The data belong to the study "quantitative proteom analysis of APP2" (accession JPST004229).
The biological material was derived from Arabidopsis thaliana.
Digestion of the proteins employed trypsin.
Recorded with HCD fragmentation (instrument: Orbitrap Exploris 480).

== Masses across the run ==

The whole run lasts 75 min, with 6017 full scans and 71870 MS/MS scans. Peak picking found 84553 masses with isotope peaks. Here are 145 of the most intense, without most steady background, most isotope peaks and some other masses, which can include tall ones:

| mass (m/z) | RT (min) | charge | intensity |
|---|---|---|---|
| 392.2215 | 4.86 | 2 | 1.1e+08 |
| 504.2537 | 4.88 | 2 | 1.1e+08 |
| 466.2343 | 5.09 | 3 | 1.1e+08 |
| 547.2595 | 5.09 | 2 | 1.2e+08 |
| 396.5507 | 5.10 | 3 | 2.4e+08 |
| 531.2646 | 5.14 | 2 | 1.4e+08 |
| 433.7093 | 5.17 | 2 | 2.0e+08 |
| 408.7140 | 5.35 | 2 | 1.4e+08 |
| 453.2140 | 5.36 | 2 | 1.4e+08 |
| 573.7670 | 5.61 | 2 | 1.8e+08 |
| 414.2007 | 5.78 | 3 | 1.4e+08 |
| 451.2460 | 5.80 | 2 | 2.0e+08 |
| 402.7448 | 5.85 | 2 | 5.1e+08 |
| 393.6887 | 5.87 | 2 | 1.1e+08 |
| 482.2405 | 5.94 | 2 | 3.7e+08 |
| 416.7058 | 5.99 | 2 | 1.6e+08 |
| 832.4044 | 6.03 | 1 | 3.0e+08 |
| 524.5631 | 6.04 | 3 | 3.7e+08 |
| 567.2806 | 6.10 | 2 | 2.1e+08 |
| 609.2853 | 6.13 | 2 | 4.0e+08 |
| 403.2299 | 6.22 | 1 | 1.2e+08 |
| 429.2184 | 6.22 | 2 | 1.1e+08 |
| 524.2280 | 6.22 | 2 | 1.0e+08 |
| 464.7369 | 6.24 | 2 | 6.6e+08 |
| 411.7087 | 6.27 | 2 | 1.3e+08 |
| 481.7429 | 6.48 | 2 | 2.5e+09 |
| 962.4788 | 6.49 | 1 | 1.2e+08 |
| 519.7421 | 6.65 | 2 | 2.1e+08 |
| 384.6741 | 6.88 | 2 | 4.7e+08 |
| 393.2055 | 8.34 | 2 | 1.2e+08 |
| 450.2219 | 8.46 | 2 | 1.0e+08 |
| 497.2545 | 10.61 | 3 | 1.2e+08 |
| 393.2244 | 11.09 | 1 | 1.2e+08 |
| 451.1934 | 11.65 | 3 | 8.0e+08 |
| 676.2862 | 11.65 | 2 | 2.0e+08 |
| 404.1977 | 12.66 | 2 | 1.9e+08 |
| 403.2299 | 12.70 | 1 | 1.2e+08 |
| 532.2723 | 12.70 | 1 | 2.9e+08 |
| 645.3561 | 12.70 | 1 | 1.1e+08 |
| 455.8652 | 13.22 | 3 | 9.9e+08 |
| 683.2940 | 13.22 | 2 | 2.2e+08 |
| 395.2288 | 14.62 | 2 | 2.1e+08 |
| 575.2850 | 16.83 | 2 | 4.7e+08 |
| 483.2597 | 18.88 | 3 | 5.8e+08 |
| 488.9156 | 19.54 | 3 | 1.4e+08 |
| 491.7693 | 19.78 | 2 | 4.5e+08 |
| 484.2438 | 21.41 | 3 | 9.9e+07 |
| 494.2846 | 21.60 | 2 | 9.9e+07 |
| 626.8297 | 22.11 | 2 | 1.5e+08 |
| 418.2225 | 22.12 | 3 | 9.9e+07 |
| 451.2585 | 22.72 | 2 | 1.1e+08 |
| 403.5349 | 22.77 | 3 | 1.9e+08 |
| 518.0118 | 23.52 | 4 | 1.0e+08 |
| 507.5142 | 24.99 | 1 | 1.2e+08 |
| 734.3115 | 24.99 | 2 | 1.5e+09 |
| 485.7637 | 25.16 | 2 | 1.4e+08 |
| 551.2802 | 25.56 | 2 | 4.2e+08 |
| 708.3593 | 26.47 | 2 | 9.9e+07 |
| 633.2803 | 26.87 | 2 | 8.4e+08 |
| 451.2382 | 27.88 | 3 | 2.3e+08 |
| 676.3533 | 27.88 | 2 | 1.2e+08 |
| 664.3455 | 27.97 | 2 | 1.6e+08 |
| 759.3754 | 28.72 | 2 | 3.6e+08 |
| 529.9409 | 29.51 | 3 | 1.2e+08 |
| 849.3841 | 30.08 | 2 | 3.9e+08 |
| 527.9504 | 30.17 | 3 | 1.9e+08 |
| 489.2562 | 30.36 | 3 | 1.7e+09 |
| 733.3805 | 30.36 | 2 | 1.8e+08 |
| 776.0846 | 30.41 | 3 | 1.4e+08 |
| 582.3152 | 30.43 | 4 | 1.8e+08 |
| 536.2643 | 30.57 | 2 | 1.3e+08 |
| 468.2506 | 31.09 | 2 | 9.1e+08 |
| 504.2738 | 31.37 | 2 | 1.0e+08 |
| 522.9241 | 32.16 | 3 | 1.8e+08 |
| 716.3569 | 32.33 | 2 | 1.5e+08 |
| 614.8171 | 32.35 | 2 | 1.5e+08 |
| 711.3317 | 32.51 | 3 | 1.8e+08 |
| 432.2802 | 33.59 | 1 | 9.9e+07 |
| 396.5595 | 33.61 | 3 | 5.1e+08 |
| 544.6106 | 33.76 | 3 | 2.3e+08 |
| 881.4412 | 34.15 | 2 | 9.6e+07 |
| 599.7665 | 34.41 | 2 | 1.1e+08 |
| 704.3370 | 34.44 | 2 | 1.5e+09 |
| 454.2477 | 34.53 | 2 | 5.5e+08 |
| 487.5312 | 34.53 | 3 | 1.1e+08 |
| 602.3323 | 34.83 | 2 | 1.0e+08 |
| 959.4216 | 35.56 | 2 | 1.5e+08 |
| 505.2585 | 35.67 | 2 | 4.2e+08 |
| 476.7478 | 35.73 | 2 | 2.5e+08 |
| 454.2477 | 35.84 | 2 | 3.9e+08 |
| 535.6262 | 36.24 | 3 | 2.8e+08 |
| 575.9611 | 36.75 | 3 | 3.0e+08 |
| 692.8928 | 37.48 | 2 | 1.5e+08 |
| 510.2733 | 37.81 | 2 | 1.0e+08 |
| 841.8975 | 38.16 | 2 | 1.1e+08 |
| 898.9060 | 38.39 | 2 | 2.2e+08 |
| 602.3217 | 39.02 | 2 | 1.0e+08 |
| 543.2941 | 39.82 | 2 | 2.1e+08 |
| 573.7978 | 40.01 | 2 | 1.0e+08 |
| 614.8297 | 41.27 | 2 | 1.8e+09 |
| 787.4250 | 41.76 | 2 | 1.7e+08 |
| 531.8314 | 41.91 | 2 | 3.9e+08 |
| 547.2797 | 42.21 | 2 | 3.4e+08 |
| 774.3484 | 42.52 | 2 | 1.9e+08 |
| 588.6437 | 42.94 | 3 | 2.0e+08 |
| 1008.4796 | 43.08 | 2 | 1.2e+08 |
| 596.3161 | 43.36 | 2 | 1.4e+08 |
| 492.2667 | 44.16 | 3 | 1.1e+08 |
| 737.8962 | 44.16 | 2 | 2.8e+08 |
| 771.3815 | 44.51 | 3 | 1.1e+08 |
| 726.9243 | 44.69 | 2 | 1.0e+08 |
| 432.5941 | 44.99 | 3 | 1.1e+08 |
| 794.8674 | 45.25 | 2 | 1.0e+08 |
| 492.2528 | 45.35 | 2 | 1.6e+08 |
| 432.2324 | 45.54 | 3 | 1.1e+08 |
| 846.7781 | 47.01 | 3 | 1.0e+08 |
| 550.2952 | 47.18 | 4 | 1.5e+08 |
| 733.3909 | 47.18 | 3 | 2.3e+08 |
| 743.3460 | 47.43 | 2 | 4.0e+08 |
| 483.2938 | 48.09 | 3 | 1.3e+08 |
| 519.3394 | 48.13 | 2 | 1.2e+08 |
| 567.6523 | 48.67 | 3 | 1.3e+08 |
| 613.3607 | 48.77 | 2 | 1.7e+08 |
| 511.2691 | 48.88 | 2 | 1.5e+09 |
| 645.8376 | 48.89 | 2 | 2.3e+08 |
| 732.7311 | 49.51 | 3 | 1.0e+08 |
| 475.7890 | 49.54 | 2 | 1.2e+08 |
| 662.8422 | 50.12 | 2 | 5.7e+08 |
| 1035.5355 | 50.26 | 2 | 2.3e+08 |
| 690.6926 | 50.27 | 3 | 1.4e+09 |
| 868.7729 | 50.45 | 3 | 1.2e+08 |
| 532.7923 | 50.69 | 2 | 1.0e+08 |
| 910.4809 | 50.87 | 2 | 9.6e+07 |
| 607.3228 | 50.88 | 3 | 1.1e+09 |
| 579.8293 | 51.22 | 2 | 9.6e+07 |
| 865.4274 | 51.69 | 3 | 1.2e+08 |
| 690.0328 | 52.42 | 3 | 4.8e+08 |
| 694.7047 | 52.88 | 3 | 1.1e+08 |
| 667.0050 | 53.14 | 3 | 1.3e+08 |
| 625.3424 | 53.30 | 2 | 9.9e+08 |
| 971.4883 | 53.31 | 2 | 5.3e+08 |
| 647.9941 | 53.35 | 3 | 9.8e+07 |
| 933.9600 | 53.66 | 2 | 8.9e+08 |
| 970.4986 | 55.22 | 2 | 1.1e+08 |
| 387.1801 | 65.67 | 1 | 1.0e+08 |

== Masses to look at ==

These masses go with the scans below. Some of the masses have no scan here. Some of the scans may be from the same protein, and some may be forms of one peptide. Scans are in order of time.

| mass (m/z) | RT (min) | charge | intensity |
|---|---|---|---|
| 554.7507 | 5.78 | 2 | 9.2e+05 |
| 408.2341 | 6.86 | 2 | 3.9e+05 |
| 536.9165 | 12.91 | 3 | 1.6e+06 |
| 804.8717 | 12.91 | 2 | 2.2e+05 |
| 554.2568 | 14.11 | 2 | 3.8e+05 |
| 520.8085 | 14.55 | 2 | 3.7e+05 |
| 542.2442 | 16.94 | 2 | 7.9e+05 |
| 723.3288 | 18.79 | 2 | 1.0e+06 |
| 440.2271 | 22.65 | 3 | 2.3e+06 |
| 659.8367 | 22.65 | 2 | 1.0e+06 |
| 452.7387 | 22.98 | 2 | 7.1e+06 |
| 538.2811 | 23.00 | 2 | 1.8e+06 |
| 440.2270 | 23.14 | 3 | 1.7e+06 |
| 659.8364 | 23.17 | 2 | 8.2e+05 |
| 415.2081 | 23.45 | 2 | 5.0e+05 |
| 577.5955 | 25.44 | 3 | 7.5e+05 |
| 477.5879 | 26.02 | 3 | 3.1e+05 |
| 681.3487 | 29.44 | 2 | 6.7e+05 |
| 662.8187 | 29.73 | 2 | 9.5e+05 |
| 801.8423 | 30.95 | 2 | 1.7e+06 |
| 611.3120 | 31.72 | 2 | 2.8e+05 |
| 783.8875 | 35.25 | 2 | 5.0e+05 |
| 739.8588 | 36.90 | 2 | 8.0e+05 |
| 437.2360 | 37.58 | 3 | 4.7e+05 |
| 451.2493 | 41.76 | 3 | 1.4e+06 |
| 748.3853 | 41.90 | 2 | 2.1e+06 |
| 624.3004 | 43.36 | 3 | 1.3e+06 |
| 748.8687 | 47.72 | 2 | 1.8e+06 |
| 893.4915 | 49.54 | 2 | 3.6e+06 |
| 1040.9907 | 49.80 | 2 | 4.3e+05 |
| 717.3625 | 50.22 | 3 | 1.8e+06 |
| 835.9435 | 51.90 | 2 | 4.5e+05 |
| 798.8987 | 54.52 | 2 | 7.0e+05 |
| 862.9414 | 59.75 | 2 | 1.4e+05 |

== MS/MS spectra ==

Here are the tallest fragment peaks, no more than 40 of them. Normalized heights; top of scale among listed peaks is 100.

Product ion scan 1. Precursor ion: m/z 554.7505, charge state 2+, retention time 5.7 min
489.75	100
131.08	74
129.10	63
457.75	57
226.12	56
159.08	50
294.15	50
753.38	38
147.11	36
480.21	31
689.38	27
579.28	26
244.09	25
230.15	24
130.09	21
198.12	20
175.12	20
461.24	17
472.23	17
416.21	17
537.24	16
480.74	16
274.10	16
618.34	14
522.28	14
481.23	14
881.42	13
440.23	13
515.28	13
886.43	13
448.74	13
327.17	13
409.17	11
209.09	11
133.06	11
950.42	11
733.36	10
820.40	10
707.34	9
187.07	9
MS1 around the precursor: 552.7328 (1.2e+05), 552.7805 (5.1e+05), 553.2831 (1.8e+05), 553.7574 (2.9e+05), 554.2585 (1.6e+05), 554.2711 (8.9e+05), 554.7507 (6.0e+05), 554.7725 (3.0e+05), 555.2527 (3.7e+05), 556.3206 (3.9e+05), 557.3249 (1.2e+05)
Ranking:
#1 SADQQVADM[Oxidation]K | 99%
From: COP1-interactive protein 1 (CIP1, F4JZY1)
What each peak is:
  131.08 a2
  129.10 y1-18
  159.08 b2
  294.15 y2
  147.11 y1
  480.21 y4
  579.28 y5
  230.15 y2-64
  130.09 y1-17
  416.21 y4-64
  274.10 b3
  886.43 y8-64
  409.17 y3
  950.42 y8
  707.34 y6

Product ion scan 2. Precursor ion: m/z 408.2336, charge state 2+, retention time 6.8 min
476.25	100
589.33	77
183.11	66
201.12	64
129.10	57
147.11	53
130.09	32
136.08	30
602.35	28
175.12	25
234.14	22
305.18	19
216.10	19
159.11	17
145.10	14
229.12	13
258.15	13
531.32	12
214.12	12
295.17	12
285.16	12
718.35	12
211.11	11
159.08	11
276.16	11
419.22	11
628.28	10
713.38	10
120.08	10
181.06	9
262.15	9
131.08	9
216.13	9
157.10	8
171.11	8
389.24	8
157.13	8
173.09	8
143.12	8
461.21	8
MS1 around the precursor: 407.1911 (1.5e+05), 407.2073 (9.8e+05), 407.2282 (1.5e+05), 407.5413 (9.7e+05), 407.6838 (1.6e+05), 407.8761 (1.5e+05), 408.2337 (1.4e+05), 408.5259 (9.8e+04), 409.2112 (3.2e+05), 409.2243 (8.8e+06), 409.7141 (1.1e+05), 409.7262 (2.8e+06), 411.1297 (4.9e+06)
Ranking:
#1 NVAAAIEK | 99%
From: Alpha/beta-Hydrolases superfamily protein (At1g29840, F4I353)
What each peak is:
  129.10 y1-18
  147.11 y1
  130.09 y1-17
  602.35 y6
  258.15 y2-18
  531.32 y5
  214.12 b2
  285.16 b3
  276.16 y2
  389.24 y3

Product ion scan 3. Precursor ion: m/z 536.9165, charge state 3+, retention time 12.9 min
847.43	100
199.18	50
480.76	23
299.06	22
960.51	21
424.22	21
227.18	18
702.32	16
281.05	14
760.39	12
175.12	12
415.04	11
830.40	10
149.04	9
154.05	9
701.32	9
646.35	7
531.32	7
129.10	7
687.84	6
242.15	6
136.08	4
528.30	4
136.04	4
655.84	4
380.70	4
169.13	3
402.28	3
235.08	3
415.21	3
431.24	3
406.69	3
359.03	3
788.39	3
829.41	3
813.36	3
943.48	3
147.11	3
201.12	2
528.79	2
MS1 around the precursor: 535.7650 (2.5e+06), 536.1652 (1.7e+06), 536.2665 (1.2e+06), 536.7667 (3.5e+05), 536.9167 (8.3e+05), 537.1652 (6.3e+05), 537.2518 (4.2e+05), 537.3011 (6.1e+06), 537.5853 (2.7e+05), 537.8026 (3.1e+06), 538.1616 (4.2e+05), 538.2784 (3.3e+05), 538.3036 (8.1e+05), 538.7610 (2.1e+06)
Ranking:
#1 SM[Oxidation]PVDKM[Oxidation]EEVAQGR | 90%
From: Serine protease SPPA, chloroplastic (SPPA, Q9C9C0)
What each peak is:
  175.12 y1
  687.84 y12(2+)
  655.84 y12-64(2+)
  235.08 b2
  431.24 y4
  788.39 y7

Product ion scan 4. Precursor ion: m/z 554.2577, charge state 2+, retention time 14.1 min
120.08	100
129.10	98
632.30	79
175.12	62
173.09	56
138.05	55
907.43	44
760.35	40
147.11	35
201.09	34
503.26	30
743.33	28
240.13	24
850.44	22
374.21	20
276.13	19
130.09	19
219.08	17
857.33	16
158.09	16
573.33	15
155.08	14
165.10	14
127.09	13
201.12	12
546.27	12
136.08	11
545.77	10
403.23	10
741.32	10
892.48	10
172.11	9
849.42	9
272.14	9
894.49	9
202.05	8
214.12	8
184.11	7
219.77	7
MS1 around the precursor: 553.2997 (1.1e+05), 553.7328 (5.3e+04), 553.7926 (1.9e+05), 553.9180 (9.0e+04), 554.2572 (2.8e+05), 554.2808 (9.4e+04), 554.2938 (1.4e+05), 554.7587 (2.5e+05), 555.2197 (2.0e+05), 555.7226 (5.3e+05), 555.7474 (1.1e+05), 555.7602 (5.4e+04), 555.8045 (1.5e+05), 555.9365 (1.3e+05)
Ranking:
#1 AEFQEEQAR | 99%
From: Ubiquinone biosynthesis protein (Q9LMB3)
What each peak is:
  120.08 immonium F
  632.30 y5
  175.12 y1
  173.09 a2
  907.43 y7
  760.35 y6
  201.09 b2
  503.26 y4
  743.33 y6-17
  374.21 y3
  276.13 int FQ
  158.09 y1-17

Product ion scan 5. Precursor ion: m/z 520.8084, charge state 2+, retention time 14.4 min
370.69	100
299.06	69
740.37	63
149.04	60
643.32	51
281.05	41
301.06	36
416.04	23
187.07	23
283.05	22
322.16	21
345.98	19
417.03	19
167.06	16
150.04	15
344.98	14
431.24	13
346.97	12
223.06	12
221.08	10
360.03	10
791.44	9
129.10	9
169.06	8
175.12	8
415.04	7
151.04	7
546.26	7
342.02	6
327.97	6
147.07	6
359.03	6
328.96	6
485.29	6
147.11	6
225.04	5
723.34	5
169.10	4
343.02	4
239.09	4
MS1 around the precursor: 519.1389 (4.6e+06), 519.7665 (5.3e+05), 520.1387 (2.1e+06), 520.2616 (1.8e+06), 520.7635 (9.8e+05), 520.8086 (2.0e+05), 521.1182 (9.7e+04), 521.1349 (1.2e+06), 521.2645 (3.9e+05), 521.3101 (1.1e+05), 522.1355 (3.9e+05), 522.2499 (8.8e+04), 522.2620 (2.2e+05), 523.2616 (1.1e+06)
Ranking:
#1 APLKDVNGVK | 45%
From: Cystine lyase CORI3 (CORI3, Q9SUR6), if the peptide is right
What each peak is:
  129.10 y1-18
  485.29 y9(2+)
  147.11 y1
  169.10 b2
Likely co-fragmented peptide: EGIPPDQQR, charge 2, m/z 520.26; its peaks: y1 175.12, b2 187.07, y3 431.24, y4 546.26, y5 643.32, y6 740.37

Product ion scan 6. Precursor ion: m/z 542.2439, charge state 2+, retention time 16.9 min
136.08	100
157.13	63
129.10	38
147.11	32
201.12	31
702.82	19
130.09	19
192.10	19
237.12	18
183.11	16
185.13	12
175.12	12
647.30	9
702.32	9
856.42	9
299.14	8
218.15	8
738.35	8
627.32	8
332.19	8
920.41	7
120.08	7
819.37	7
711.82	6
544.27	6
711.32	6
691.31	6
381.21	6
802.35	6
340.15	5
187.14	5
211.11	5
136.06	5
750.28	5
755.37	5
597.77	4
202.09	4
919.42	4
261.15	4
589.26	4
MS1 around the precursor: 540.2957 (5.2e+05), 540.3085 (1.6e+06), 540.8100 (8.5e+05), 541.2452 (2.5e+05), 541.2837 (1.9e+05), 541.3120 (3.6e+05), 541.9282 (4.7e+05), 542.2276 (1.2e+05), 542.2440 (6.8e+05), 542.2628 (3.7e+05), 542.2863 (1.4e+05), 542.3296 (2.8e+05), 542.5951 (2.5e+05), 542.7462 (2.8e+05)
Ranking:
#1 YTQM[Oxidation]YYAK | 99%
From: Phosphomethylpyrimidine synthase, chloroplastic (THIC, O82392)
What each peak is:
  136.08 immonium Y
  129.10 y1-18
  147.11 y1
  201.12 y2-17
  130.09 y1-17
  237.12 a2
  856.42 y7-64
  218.15 y2
  920.41 y7
  819.37 y6
  544.27 y4
  691.31 y5
  381.21 y3
  802.35 y6-17
  755.37 y6-64

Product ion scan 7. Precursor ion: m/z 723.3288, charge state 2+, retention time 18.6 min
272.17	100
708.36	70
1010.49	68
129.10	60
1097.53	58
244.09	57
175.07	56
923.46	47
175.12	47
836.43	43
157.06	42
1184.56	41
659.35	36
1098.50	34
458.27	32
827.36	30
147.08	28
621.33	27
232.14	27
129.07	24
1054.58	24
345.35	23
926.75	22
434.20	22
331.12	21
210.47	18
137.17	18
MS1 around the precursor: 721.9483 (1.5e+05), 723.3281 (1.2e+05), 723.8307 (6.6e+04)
Ranking:
#1 SSSSSSSQSYSVPR | 99%
From: FLUCTUATING-LIGHT-ACCLIMATION protein 1, chloroplastic (FLAP1, Q8RWI0)
What each peak is:
  272.17 y2
  708.36 y6
  1010.49 y9
  1097.53 y10
  244.09 b3-18
  175.07 b2
  923.46 y8
  175.12 y1
  836.43 y7
  157.06 b2-18
  1184.56 y11
  458.27 y4
  147.08 a2
  621.33 y5
  331.12 b4-18

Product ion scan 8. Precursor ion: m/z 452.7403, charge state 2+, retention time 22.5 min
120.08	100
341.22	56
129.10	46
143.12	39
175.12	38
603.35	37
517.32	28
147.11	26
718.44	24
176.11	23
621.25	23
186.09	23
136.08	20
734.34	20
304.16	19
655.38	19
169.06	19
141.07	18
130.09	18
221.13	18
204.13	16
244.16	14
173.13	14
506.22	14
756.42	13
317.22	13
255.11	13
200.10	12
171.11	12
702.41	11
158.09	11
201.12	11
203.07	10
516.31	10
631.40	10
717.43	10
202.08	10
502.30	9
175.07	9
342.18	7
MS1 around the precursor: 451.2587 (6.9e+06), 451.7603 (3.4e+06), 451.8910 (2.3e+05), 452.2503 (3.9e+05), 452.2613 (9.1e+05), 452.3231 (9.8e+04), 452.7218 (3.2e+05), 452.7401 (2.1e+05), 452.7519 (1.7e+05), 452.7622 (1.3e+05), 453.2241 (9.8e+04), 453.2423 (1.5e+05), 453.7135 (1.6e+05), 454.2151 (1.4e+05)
Ranking:
#1 DSVTEVVR | 90%
From: NADP-dependent glyceraldehyde-3-phosphate dehydrogenase (ALDH11A3, Q1WIQ6)
What each peak is:
  175.12 y1
  603.35 y5
  702.41 y6
  158.09 y1-17
  203.07 b2
  502.30 y4
  175.07 a2

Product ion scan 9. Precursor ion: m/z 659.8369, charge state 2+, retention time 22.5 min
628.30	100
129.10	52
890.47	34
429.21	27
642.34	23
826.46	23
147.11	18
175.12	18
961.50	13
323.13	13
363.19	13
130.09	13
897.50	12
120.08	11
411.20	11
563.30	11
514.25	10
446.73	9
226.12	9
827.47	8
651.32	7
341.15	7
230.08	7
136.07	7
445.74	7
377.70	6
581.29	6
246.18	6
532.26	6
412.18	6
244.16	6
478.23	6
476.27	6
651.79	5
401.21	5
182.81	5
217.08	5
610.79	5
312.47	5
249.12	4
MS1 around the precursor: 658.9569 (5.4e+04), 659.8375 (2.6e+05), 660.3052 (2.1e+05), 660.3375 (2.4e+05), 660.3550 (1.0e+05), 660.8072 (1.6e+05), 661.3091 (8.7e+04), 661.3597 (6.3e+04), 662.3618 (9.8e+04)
Ranking:
#1 DNKAPM[Oxidation]AESLVK | 90%
From: NADP-dependent glyceraldehyde-3-phosphate dehydrogenase (ALDH11A3, Q1WIQ6)
What each peak is:
  129.10 y1-18
  890.47 y8
  429.21 b4
  147.11 y1
  961.50 y9
  130.09 y1-17
  897.50 y9-64
  411.20 b4-18
  341.15 b3-17
  230.08 b2
  445.74 y8(2+)
  412.18 b4-17

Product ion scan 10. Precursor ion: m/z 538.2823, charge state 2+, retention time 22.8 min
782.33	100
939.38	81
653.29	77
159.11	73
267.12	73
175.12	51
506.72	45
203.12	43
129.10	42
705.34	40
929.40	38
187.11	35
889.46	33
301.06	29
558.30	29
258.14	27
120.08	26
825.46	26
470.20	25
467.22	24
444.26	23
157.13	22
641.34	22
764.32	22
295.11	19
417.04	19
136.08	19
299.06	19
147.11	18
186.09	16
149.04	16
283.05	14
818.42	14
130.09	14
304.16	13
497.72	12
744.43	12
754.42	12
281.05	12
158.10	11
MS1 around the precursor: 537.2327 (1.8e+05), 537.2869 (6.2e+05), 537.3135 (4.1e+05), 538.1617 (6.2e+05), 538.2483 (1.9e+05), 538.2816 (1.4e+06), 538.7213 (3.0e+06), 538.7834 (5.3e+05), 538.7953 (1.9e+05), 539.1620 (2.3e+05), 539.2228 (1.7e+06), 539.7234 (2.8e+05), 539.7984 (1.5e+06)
Ranking:
#1 SVAIM[Oxidation]NPATR | 99%
From: NADP-dependent glyceraldehyde-3-phosphate dehydrogenase (ALDH11A3, Q1WIQ6)
What each peak is:
  159.11 a2
  175.12 y1
  705.34 y6
  187.11 b2
  889.46 y8
  558.30 y5
  258.14 b3
  825.46 y8-64
  444.26 y4
  641.34 y6-64
  818.42 y7
  754.42 y7-64
  158.10 y1-17
Likely co-fragmented peptide: M[Oxidation]FEDAYER, charge 2, m/z 538.72; its peaks: b2 295.11, y2 304.16, y3 467.22, y5 653.29, y6 782.33, y7 929.40

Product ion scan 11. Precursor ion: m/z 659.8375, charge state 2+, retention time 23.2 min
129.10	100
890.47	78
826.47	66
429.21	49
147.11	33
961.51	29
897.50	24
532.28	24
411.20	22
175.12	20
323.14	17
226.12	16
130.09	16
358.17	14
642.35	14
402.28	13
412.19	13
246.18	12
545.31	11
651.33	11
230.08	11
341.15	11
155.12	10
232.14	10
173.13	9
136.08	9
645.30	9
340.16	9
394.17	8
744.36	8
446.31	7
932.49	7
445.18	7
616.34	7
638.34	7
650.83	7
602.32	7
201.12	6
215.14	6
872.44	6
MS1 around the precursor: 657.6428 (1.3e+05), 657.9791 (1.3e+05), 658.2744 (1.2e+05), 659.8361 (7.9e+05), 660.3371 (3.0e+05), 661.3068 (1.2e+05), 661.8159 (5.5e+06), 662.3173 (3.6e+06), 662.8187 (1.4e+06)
Same precursor as scan 9. The peaks in common include that scan's b2, b4, y1, y8 and y9.
Ranking:
#1 DNKAPM[Oxidation]AESLVK | 99%
From: NADP-dependent glyceraldehyde-3-phosphate dehydrogenase (ALDH11A3, Q1WIQ6)
What each peak is:
  129.10 y1-18
  890.47 y8
  826.47 y8-64
  429.21 b4
  147.11 y1
  961.51 y9
  897.50 y9-64
  411.20 b4-18
  130.09 y1-17
  358.17 b3
  412.19 b4-17
  246.18 y2
  545.31 y10(2+)
  651.33 precursor-17(2+)
  230.08 b2
  341.15 b3-17
  173.13 int SL-28
  645.30 int PM[Oxidation]AESL
  340.16 b3-18
  446.31 y4
  445.18 int PM[Oxidation]AE
  650.83 precursor-18(2+)
  602.32 y11(2+)
  201.12 int SL
  872.44 y8-18

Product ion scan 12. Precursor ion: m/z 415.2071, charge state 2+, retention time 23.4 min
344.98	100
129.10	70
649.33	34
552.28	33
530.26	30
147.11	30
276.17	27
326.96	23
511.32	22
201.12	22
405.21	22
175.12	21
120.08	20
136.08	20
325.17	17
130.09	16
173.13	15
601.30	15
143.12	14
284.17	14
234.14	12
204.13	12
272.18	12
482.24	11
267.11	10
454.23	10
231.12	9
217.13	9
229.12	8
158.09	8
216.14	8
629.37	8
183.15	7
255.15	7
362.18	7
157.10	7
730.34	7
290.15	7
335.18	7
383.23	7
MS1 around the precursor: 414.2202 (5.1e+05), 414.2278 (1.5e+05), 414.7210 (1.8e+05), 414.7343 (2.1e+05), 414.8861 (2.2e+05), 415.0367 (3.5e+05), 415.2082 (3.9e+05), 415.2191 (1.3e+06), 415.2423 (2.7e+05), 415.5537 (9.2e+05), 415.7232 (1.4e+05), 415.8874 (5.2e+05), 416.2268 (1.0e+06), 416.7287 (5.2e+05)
Ranking:
#1 VEFGYSK | 99%
From: Cystine lyase CORI3 (CORI3, Q9SUR6)
What each peak is:
  129.10 y1-18
  147.11 y1
  201.12 a2
  120.08 immonium F
  136.08 immonium Y
  130.09 y1-17
  601.30 y5
  234.14 y2
  454.23 y4
  229.12 b2
  216.14 y2-18
  730.34 y6

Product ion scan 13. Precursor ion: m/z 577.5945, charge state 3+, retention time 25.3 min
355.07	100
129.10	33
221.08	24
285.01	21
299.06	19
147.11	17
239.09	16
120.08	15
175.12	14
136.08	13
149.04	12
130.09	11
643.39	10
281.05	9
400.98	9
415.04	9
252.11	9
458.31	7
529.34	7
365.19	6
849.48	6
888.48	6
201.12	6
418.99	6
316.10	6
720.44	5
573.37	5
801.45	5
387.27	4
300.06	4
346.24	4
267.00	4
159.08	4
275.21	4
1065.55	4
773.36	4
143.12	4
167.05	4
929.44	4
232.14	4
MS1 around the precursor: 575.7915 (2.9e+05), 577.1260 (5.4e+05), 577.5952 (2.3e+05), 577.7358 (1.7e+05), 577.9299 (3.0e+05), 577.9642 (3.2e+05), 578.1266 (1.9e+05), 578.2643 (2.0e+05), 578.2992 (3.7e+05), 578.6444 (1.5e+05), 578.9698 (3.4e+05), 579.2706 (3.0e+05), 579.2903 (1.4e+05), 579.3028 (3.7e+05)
Ranking:
#1 QGM[Oxidation]DAM[Oxidation]SEEFNIAKK | 99%
From: Phosphomethylpyrimidine synthase, chloroplastic (THIC, O82392)
What each peak is:
  129.10 y1-18
  147.11 y1
  120.08 immonium F
  130.09 y1-17
  849.48 y7
  316.10 b3-17
  720.44 y6
  573.37 y5
  346.24 y3
  275.21 y2
  1065.55 y9
Likely co-fragmented peptide: NHIYTSGASGTNAAVIR, charge 3, m/z 577.96; its peaks: y1 175.12, b2 252.11, b3 365.19, y3 387.27, y4 458.31, y5 529.34, y6 643.39, y8 801.45, y9 888.48

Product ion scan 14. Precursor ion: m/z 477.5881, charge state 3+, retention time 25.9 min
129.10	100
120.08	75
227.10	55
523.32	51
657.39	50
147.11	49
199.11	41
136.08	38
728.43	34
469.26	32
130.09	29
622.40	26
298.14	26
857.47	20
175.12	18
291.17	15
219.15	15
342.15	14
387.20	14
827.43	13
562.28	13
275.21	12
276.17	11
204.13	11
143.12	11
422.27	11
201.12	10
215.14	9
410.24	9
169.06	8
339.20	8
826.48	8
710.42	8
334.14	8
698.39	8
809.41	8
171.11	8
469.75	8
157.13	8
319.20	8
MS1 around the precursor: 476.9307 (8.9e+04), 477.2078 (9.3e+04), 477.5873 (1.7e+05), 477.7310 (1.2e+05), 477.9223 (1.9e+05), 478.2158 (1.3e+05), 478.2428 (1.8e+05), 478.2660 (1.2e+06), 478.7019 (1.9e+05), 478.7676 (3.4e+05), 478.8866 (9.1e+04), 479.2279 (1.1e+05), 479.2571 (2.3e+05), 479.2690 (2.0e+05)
Ranking:
#1 EKQEQLLDGVSGK | 90%
From: Serine protease SPPA, chloroplastic (SPPA, Q9C9C0)
What each peak is:
  129.10 y1-18
  147.11 y1
  130.09 y1-17
  291.17 y3
  562.28 y6
  204.13 y2
Likely co-fragmented peptide: EGFVTFKK, charge 2, m/z 478.27; its peaks: y2 275.21, b3 334.14, y4 523.32, y5 622.40, y7 826.48

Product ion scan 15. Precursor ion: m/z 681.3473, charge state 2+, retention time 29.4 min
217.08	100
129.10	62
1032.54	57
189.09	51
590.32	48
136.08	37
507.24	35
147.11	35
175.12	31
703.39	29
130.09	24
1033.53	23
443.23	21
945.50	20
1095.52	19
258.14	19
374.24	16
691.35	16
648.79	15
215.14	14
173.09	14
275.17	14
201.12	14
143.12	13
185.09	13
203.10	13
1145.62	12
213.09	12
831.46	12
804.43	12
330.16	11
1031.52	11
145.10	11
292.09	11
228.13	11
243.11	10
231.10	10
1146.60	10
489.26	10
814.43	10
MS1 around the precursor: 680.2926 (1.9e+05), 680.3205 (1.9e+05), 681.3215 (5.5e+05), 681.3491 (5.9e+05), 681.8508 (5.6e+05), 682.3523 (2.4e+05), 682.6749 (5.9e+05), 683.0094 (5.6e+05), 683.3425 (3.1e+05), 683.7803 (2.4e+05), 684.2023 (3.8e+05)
Ranking:
#1 SELSNQITDVQK | 99%
From: COP1-interactive protein 1 (CIP1, F4JZY1)
What each peak is:
  217.08 b2
  129.10 y1-18
  1032.54 y9
  189.09 a2
  590.32 y5
  147.11 y1
  703.39 y6
  130.09 y1-17
  945.50 y8
  258.14 y2-17
  374.24 y3
  215.14 int IT
  275.17 y2
  201.12 int LS
  1145.62 y10
  831.46 y7
  330.16 b3
  228.13 int VQ
  243.11 int NQ
  489.26 y4
  814.43 y7-17

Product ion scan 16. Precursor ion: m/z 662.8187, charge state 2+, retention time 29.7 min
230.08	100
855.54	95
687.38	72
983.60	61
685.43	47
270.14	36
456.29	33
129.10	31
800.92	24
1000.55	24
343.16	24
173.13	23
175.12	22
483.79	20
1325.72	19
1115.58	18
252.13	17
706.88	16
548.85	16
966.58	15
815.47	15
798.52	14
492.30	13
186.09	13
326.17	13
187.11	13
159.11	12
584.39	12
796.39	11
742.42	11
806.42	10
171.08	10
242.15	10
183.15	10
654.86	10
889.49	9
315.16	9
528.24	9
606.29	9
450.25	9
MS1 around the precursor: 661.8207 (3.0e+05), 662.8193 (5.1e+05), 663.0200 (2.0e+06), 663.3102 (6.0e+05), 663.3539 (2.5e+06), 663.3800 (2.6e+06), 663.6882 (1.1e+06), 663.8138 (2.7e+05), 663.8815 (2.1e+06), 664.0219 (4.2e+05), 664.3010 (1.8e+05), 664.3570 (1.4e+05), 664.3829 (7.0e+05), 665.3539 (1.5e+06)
Ranking:
#1 ADGQFTVVANM[Oxidation]R | 90%
From: ATP phosphoribosyltransferase 1, chloroplastic (HISN1A, Q9S762)
What each peak is:
  175.12 y1
  742.42 y7-64
  806.42 y7
  889.49 y8-64
  606.29 y5
Likely co-fragmented peptide: VSTVSTSPIDGQKPGTSGLR, charge 3, m/z 663.02; its peaks: b2 187.11, y7 687.38, y8 815.47, y10 1000.55, y11 1115.58, y13 1325.72

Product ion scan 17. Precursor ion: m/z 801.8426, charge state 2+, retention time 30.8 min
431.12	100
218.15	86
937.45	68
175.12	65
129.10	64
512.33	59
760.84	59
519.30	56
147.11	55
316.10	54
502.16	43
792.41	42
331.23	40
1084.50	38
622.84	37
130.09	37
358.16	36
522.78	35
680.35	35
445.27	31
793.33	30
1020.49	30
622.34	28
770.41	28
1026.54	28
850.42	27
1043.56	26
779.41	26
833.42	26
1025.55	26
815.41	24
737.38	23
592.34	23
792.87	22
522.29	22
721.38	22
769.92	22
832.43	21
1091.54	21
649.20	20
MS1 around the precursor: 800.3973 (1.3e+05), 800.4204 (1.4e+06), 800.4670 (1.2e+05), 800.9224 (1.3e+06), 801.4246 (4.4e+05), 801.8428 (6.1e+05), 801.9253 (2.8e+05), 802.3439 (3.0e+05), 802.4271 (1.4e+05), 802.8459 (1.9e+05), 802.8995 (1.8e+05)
Against scan 13, the neutral mass is about 128.09 Da lighter. The peaks in common include scan 13's y1. Moved by the same mass: that scan's y3 to 218.15 (y2 here), y5 to 445.27 (y4 here), y6 to 592.34 (y5 here), y7 to 721.38 (y6 here), y9 to 937.45 (y8 here).
Ranking:
#1 QGM[Oxidation]DAM[Oxidation]SEEFNIAK | 99%
From: Phosphomethylpyrimidine synthase, chloroplastic (THIC, O82392)
What each peak is:
  431.12 b4-17
  218.15 y2
  937.45 y8
  129.10 y1-18
  147.11 y1
  316.10 b3-17
  502.16 b5-17
  331.23 y3
  1084.50 y9
  130.09 y1-17
  445.27 y4
  793.33 precursor-17(2+)
  1020.49 y9-64
  850.42 y7
  592.34 y5
  721.38 y6
  832.43 y7-18
  649.20 b6-17

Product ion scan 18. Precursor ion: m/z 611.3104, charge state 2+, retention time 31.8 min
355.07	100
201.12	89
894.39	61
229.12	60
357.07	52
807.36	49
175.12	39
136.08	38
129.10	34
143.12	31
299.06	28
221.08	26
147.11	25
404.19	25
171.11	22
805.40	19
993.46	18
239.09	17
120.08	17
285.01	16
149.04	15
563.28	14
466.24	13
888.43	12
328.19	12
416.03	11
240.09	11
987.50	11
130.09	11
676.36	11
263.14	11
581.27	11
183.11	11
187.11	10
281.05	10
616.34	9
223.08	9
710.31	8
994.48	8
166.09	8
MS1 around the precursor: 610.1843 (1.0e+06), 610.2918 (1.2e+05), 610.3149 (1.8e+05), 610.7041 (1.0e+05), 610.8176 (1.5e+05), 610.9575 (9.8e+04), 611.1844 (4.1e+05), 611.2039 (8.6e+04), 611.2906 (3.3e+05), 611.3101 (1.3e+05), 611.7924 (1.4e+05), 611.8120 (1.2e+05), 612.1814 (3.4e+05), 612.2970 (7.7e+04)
Ranking:
#1 AVVM[Oxidation]EIESATR | 90%
From: hypothetical protein (AT9943_LOCUS8707, A0A7G2EDV1)
What each peak is:
  175.12 y1
  143.12 a2
  171.11 b2
  805.40 y7
  563.28 y5
  987.50 y9-64
  676.36 y6
Likely co-fragmented peptide: DLVSPEDYQR, charge 2, m/z 611.29; its peaks: b2 229.12, b3 328.19, y3 466.24, y4 581.27, y5 710.31, y6 807.36, y7 894.39, y8 993.46

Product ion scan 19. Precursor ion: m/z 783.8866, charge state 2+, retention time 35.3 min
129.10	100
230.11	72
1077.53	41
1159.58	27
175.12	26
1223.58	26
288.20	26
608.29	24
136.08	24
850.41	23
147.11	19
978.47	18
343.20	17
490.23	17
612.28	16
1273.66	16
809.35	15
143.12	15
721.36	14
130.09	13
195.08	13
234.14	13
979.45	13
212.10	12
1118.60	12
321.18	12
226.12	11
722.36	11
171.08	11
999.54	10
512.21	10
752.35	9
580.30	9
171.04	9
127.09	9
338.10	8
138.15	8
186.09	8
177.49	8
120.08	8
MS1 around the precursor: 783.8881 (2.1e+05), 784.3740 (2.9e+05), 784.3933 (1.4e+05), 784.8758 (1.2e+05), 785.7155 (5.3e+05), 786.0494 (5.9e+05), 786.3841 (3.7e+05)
Ranking:
#1 TQIM[Oxidation]VQELTADSSK | 99%
From: COP1-interactive protein 1 (CIP1, F4JZY1)
What each peak is:
  129.10 y1-18
  230.11 b2
  1077.53 y10
  608.29 y6
  850.41 y8
  147.11 y1
  978.47 y9
  343.20 b3
  490.23 b4
  1273.66 y12-64
  721.36 y7
  130.09 y1-17
  234.14 y2
  212.10 b2-18
  321.18 y3

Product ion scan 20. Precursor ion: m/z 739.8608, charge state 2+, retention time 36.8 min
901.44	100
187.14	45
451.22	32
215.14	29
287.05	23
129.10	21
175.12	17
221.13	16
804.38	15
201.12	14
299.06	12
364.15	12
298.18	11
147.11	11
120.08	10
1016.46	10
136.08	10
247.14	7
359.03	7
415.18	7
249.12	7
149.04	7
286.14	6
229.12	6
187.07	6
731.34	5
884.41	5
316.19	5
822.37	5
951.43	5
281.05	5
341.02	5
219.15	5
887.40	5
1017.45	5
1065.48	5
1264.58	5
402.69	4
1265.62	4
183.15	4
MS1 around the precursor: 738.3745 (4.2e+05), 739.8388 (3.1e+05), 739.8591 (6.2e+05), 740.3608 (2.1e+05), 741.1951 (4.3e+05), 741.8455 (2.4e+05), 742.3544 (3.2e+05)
Ranking:
#1 TLTFDPPTTNSER | 99%
From: Phosphomethylpyrimidine synthase, chloroplastic (THIC, O82392)
What each peak is:
  901.44 y8
  187.14 a2
  451.22 y8(2+)
  215.14 b2
  175.12 y1
  221.13 int TF-28
  804.38 y7
  364.15 int TFD
  298.18 b3-18
  120.08 immonium F
  1016.46 y9
  249.12 int TF
  731.34 precursor-17(2+)
  884.41 y8-17
  316.19 b3
  1264.58 y11
  402.69 y7(2+)

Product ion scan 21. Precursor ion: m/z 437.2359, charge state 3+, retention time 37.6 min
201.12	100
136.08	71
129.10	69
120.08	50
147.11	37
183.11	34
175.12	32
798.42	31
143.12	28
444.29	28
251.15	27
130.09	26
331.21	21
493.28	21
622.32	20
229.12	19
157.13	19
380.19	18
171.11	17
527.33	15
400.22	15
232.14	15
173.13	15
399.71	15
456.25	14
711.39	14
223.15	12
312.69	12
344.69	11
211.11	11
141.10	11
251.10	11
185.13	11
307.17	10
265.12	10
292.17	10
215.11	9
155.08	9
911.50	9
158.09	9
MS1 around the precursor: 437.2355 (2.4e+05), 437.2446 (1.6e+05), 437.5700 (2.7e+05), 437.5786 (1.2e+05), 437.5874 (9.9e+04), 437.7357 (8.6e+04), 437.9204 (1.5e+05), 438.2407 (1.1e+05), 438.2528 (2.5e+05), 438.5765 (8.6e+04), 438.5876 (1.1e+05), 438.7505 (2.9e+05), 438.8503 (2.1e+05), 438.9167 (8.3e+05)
Ranking:
#1 HLELEPM[Oxidation]IVGR | 99%
From: Phosphomethylpyrimidine synthase, chloroplastic (THIC, O82392)
What each peak is:
  175.12 y1
  444.29 y4
  251.15 b2
  331.21 y3
  493.28 b4
  622.32 b5
  380.19 b3
  527.33 y5-64
  232.14 y2
  223.15 a2
  312.69 y6-64(2+)
  344.69 y6(2+)
  215.11 y2-17
  158.09 y1-17

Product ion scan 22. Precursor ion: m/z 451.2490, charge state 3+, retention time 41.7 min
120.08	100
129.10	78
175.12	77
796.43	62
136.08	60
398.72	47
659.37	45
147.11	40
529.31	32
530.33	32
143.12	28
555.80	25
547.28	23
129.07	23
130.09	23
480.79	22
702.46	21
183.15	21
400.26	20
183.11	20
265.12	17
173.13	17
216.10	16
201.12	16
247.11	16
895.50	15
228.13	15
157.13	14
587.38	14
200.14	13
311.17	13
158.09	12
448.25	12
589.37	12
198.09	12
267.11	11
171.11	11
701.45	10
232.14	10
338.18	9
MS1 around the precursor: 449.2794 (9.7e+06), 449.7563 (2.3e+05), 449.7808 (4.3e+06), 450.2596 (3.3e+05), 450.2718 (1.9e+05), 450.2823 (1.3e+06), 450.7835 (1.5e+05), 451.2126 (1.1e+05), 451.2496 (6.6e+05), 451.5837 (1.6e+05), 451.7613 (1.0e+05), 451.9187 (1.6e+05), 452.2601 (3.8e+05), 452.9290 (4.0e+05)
Ranking:
#1 GALNTVHEILER | 99%
From: ATP phosphoribosyltransferase 1, chloroplastic (HISN1A, Q9S762)
What each peak is:
  175.12 y1
  796.43 y6
  398.72 y6(2+)
  659.37 y5
  530.33 y4
  555.80 y9(2+)
  547.28 y9-17(2+)
  129.07 b2
  895.50 y7
  158.09 y1-17
  448.25 y7(2+)
  338.18 b4-18

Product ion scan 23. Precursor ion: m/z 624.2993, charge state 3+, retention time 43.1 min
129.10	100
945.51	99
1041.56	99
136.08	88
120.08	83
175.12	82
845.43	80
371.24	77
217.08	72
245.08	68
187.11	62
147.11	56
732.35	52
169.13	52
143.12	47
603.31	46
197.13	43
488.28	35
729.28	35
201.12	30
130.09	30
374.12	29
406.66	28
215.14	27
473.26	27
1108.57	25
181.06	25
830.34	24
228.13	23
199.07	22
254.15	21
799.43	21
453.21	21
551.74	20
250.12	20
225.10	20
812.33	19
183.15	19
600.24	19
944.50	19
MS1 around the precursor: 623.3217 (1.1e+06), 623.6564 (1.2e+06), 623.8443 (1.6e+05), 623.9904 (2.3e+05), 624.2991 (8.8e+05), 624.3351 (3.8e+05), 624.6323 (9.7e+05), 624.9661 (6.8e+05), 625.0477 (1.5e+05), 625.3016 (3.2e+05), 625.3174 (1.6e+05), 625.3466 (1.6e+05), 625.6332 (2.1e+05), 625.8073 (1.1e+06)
Ranking:
#1 HSIDM[Oxidation]ETPVLEDALER | 99%
From: Cystine lyase CORI3 (CORI3, Q9SUR6)
What each peak is:
  1041.56 y9
  175.12 y1
  845.43 y7
  732.35 y6
  603.31 y5
  488.28 y4
  729.28 b6
  406.66 b7-18(2+)
  830.34 b7
  453.21 b4
  225.10 b2
  812.33 b7-18
  600.24 b5
  944.50 y8

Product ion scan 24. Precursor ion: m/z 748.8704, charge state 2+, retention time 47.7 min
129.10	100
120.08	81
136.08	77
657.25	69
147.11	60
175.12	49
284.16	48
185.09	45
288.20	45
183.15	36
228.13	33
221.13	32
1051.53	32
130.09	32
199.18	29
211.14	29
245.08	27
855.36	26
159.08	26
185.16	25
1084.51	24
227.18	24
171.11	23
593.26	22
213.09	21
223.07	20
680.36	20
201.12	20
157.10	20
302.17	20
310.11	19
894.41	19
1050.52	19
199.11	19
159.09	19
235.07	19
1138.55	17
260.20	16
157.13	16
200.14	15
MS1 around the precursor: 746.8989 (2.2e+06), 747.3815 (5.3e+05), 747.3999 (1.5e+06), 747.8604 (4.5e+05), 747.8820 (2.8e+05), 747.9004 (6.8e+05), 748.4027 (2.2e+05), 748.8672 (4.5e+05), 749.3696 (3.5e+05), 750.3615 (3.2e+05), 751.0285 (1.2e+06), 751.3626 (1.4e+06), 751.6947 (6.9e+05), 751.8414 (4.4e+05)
Ranking:
#1 TTVINLPTPSYSM[Oxidation]G | 90%
From: NADP-dependent glyceraldehyde-3-phosphate dehydrogenase (ALDH11A3, Q1WIQ6)
What each peak is:
  136.08 immonium Y
  657.25 y6
  284.16 b3-18
  185.09 b2-18
  159.08 y2-64
  593.26 y6-64
  223.07 y2
  302.17 b3
  310.11 y3

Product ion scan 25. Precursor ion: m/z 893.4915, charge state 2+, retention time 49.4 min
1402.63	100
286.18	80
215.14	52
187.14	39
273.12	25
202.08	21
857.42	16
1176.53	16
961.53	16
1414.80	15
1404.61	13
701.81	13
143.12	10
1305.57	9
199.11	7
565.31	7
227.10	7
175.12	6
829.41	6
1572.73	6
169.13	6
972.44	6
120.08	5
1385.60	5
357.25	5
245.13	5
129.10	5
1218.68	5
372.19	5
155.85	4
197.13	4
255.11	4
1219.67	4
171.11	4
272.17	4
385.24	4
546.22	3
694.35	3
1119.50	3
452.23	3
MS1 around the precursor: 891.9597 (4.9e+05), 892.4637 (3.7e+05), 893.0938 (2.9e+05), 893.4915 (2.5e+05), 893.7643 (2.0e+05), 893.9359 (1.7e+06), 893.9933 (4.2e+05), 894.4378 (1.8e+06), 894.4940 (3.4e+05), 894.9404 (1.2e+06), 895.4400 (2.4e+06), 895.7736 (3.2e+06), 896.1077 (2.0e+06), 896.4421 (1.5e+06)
Ranking:
#1 NSAVPVGTVPIYQALEK | 90%
From: Phosphomethylpyrimidine synthase, chloroplastic (THIC, O82392)
What each peak is:
  273.12 b3
  202.08 b2
  961.53 y8
  1414.80 y13
  245.13 a3
  129.10 y1-18
  1218.68 y11
  372.19 b4
  255.11 b3-18
Likely co-fragmented peptide: TIAVPEGFDYELYNR, charge 2, m/z 893.94; its peaks: y1 175.12, b2 215.14, b3 286.18, b4 385.24, y3 452.23, y4 565.31, y5 694.35, y6 857.42, y7 972.44, y9 1176.53, y10 1305.57, y11 1402.63, y13 1572.73

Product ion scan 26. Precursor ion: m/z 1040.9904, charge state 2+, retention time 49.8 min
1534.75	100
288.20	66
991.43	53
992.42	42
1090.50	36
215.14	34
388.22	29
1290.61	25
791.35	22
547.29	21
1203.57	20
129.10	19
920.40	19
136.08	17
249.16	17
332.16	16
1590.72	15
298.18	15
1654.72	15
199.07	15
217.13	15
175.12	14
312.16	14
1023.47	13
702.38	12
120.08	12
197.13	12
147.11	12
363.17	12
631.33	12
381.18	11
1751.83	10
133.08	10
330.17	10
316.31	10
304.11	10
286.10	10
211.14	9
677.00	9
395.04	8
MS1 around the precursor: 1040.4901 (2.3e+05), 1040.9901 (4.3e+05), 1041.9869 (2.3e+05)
Ranking:
#1 ELSSEPFSLVAEEDSGDLR at M+1 | 99%
From: 3'(2'),5'-bisphosphate nucleotidase 1 (SAL1, Q42546)
What each peak is:
  1534.75 y14
  288.20 y2
  991.43 y9
  1090.50 y10
  215.14 a2
  1290.61 y12
  791.35 y7
  547.29 y5
  1203.57 y11
  920.40 y8
  332.16 int PFS
  175.12 y1
  312.16 b3-18
  120.08 immonium F
  330.17 b3

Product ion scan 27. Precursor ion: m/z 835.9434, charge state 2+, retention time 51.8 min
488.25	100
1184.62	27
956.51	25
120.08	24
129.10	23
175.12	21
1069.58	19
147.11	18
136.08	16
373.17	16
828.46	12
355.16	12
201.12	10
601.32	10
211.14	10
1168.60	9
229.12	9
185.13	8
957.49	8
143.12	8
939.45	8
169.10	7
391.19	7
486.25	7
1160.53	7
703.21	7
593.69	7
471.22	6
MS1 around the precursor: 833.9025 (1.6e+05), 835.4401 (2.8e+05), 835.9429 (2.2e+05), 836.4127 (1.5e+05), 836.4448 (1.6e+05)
Ranking:
#1 IDSGLDLQNLIPSER at M+1 | 99%
From: Ubiquinone biosynthesis protein (Q9LMB3)
What each peak is:
  488.25 y4
  1184.62 y10
  956.51 y8
  175.12 y1
  1069.58 y9
  373.17 b4
  828.46 y7
  355.16 b4-18
  201.12 a2
  211.14 int IP
  229.12 b2
  939.45 b9-17
  391.19 y3
  486.25 b5
  471.22 y4-17

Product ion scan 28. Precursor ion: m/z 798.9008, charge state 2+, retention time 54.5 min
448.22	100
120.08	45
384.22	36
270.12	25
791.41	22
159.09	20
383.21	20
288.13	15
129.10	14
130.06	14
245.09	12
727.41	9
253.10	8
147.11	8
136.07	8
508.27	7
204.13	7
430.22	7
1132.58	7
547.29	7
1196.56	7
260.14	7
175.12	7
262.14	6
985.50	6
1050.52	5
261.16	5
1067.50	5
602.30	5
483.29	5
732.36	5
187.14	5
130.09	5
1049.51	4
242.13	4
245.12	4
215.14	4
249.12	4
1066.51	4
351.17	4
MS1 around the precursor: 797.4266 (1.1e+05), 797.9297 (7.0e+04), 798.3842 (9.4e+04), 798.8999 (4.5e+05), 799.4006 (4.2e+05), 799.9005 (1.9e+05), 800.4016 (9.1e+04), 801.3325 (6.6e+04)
Ranking:
#1 WTLFGSNPFVPM[Oxidation]GK | 99%
From: Cystine lyase CORI3 (CORI3, Q9SUR6)
What each peak is:
  448.22 y4
  120.08 immonium F
  384.22 y4-64
  270.12 b2-18
  791.41 y7
  159.09 immonium W
  383.21 b3-18
  288.13 b2
  129.10 y1-18
  245.09 int PM[Oxidation]
  727.41 y7-64
  147.11 y1
  204.13 y2
  1132.58 y11-64
  547.29 y5
  1196.56 y11
  260.14 a2
  985.50 y10-64
  261.16 int LF
  483.29 y5-64
  187.14 int TL-28
  130.09 y1-17
  1049.51 y10
  215.14 int TL
  351.17 y3

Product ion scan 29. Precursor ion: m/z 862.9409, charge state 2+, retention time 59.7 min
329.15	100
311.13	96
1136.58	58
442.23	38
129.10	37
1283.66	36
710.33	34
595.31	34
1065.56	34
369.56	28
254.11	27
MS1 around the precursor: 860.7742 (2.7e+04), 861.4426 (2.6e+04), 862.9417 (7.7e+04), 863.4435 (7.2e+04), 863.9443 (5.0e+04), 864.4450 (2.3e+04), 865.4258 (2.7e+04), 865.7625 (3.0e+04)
Ranking:
#1 [Acetyl]-AGTGLFAEILDGEVYK | 90%
From: NADP-dependent glyceraldehyde-3-phosphate dehydrogenase (ALDH11A3, Q1WIQ6)
What each peak is:
  329.15 b4
  311.13 b4-18
  1136.58 y10
  442.23 b5
  129.10 y1-18
  1283.66 y11
  710.33 y6
  595.31 y5
  1065.56 y9
  254.11 b3-18

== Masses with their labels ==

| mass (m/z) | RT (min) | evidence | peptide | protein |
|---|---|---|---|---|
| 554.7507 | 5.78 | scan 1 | SADQQVADM[Oxidation]K | CIP1 |
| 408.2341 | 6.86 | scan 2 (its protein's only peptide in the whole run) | NVAAAIEK | Alpha/beta-Hydrolases superfamily protein (F4I353) (rests on one peptide) |
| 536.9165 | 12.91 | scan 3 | SM[Oxidation]PVDKM[Oxidation]EEVAQGR | SPPA |
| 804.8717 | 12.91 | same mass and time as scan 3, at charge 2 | SM[Oxidation]PVDKM[Oxidation]EEVAQGR | SPPA |
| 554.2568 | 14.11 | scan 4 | AEFQEEQAR | Ubiquinone biosynthesis protein (Q9LMB3) |
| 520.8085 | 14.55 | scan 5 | APLKDVNGVK (only a guess) | CORI3, if the peptide is right |
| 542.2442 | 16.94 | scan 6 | YTQM[Oxidation]YYAK | THIC |
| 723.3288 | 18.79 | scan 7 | SSSSSSSQSYSVPR | FLAP1 |
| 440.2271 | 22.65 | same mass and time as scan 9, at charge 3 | DNKAPM[Oxidation]AESLVK | ALDH11A3 |
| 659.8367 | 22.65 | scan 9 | DNKAPM[Oxidation]AESLVK | ALDH11A3 |
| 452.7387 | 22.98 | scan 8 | DSVTEVVR | ALDH11A3 |
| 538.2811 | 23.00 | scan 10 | SVAIM[Oxidation]NPATR | ALDH11A3 |
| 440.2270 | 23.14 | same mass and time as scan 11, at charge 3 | DNKAPM[Oxidation]AESLVK | ALDH11A3 |
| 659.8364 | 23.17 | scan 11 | DNKAPM[Oxidation]AESLVK | ALDH11A3 |
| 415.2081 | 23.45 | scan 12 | VEFGYSK | CORI3 |
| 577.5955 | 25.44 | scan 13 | QGM[Oxidation]DAM[Oxidation]SEEFNIAKK | THIC |
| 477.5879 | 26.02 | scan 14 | EKQEQLLDGVSGK | SPPA |
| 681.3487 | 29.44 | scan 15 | SELSNQITDVQK | CIP1 |
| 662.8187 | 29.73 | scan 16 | ADGQFTVVANM[Oxidation]R | HISN1A |
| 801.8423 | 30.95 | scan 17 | QGM[Oxidation]DAM[Oxidation]SEEFNIAK | THIC |
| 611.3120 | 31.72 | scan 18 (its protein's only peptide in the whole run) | AVVM[Oxidation]EIESATR | hypothetical protein (A0A7G2EDV1) (rests on one peptide) |
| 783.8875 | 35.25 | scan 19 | TQIM[Oxidation]VQELTADSSK | CIP1 |
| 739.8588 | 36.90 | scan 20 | TLTFDPPTTNSER | THIC |
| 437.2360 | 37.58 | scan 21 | HLELEPM[Oxidation]IVGR | THIC |
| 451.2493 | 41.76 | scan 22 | GALNTVHEILER | HISN1A |
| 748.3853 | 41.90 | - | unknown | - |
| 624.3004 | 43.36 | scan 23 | HSIDM[Oxidation]ETPVLEDALER | CORI3 |
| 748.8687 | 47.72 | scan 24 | TTVINLPTPSYSM[Oxidation]G | ALDH11A3 |
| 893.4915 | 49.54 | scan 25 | NSAVPVGTVPIYQALEK | THIC |
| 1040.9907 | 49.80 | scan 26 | ELSSEPFSLVAEEDSGDLR at M+1 | SAL1 |
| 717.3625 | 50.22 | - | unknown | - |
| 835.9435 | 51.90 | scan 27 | IDSGLDLQNLIPSER at M+1 | Ubiquinone biosynthesis protein (Q9LMB3) |
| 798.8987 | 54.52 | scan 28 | WTLFGSNPFVPM[Oxidation]GK | CORI3 |
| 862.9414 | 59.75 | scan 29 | [Acetyl]-AGTGLFAEILDGEVYK | ALDH11A3 |

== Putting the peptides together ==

- Scans 1, 15 and 19: 3 peptides of COP1-interactive protein 1 (CIP1, F4JZY1). These scans cover residues 689-698, 989-1002 and 1296-1307 of its 1586 residues.
- Scans 3 and 14: 2 peptides of Serine protease SPPA, chloroplastic (SPPA, Q9C9C0). These scans cover residues 74-86 and 550-563 of its 677 residues.
- Scans 4 and 27: 2 peptides of Ubiquinone biosynthesis protein (Q9LMB3). These scans cover residues 86-94 and 153-167 of its 342 residues.
- Scans 6, 13, 17, 20, 21 and 25: 6 peptides of Phosphomethylpyrimidine synthase, chloroplastic (THIC, O82392). These scans cover residues 55-67, 163-170, 209-219, 275-291 and 604-618 of its 644 residues.
- Scans 8, 9, 10, 11, 24 and 29: 5 peptides of NADP-dependent glyceraldehyde-3-phosphate dehydrogenase (ALDH11A3, Q1WIQ6). These scans cover residues 2-17, 32-41, 90-101, 109-116 and 483-496 of its 496 residues.
- Scans 12, 23 and 28: 3 peptides of Cystine lyase CORI3 (CORI3, Q9SUR6). These scans cover residues 217-230, 316-322 and 385-400 of its 422 residues. Scan 5 may belong here too.
- Scans 16 and 22: 2 peptides of ATP phosphoribosyltransferase 1, chloroplastic (HISN1A, Q9S762). These scans cover residues 290-301 and 308-319 of its 411 residues.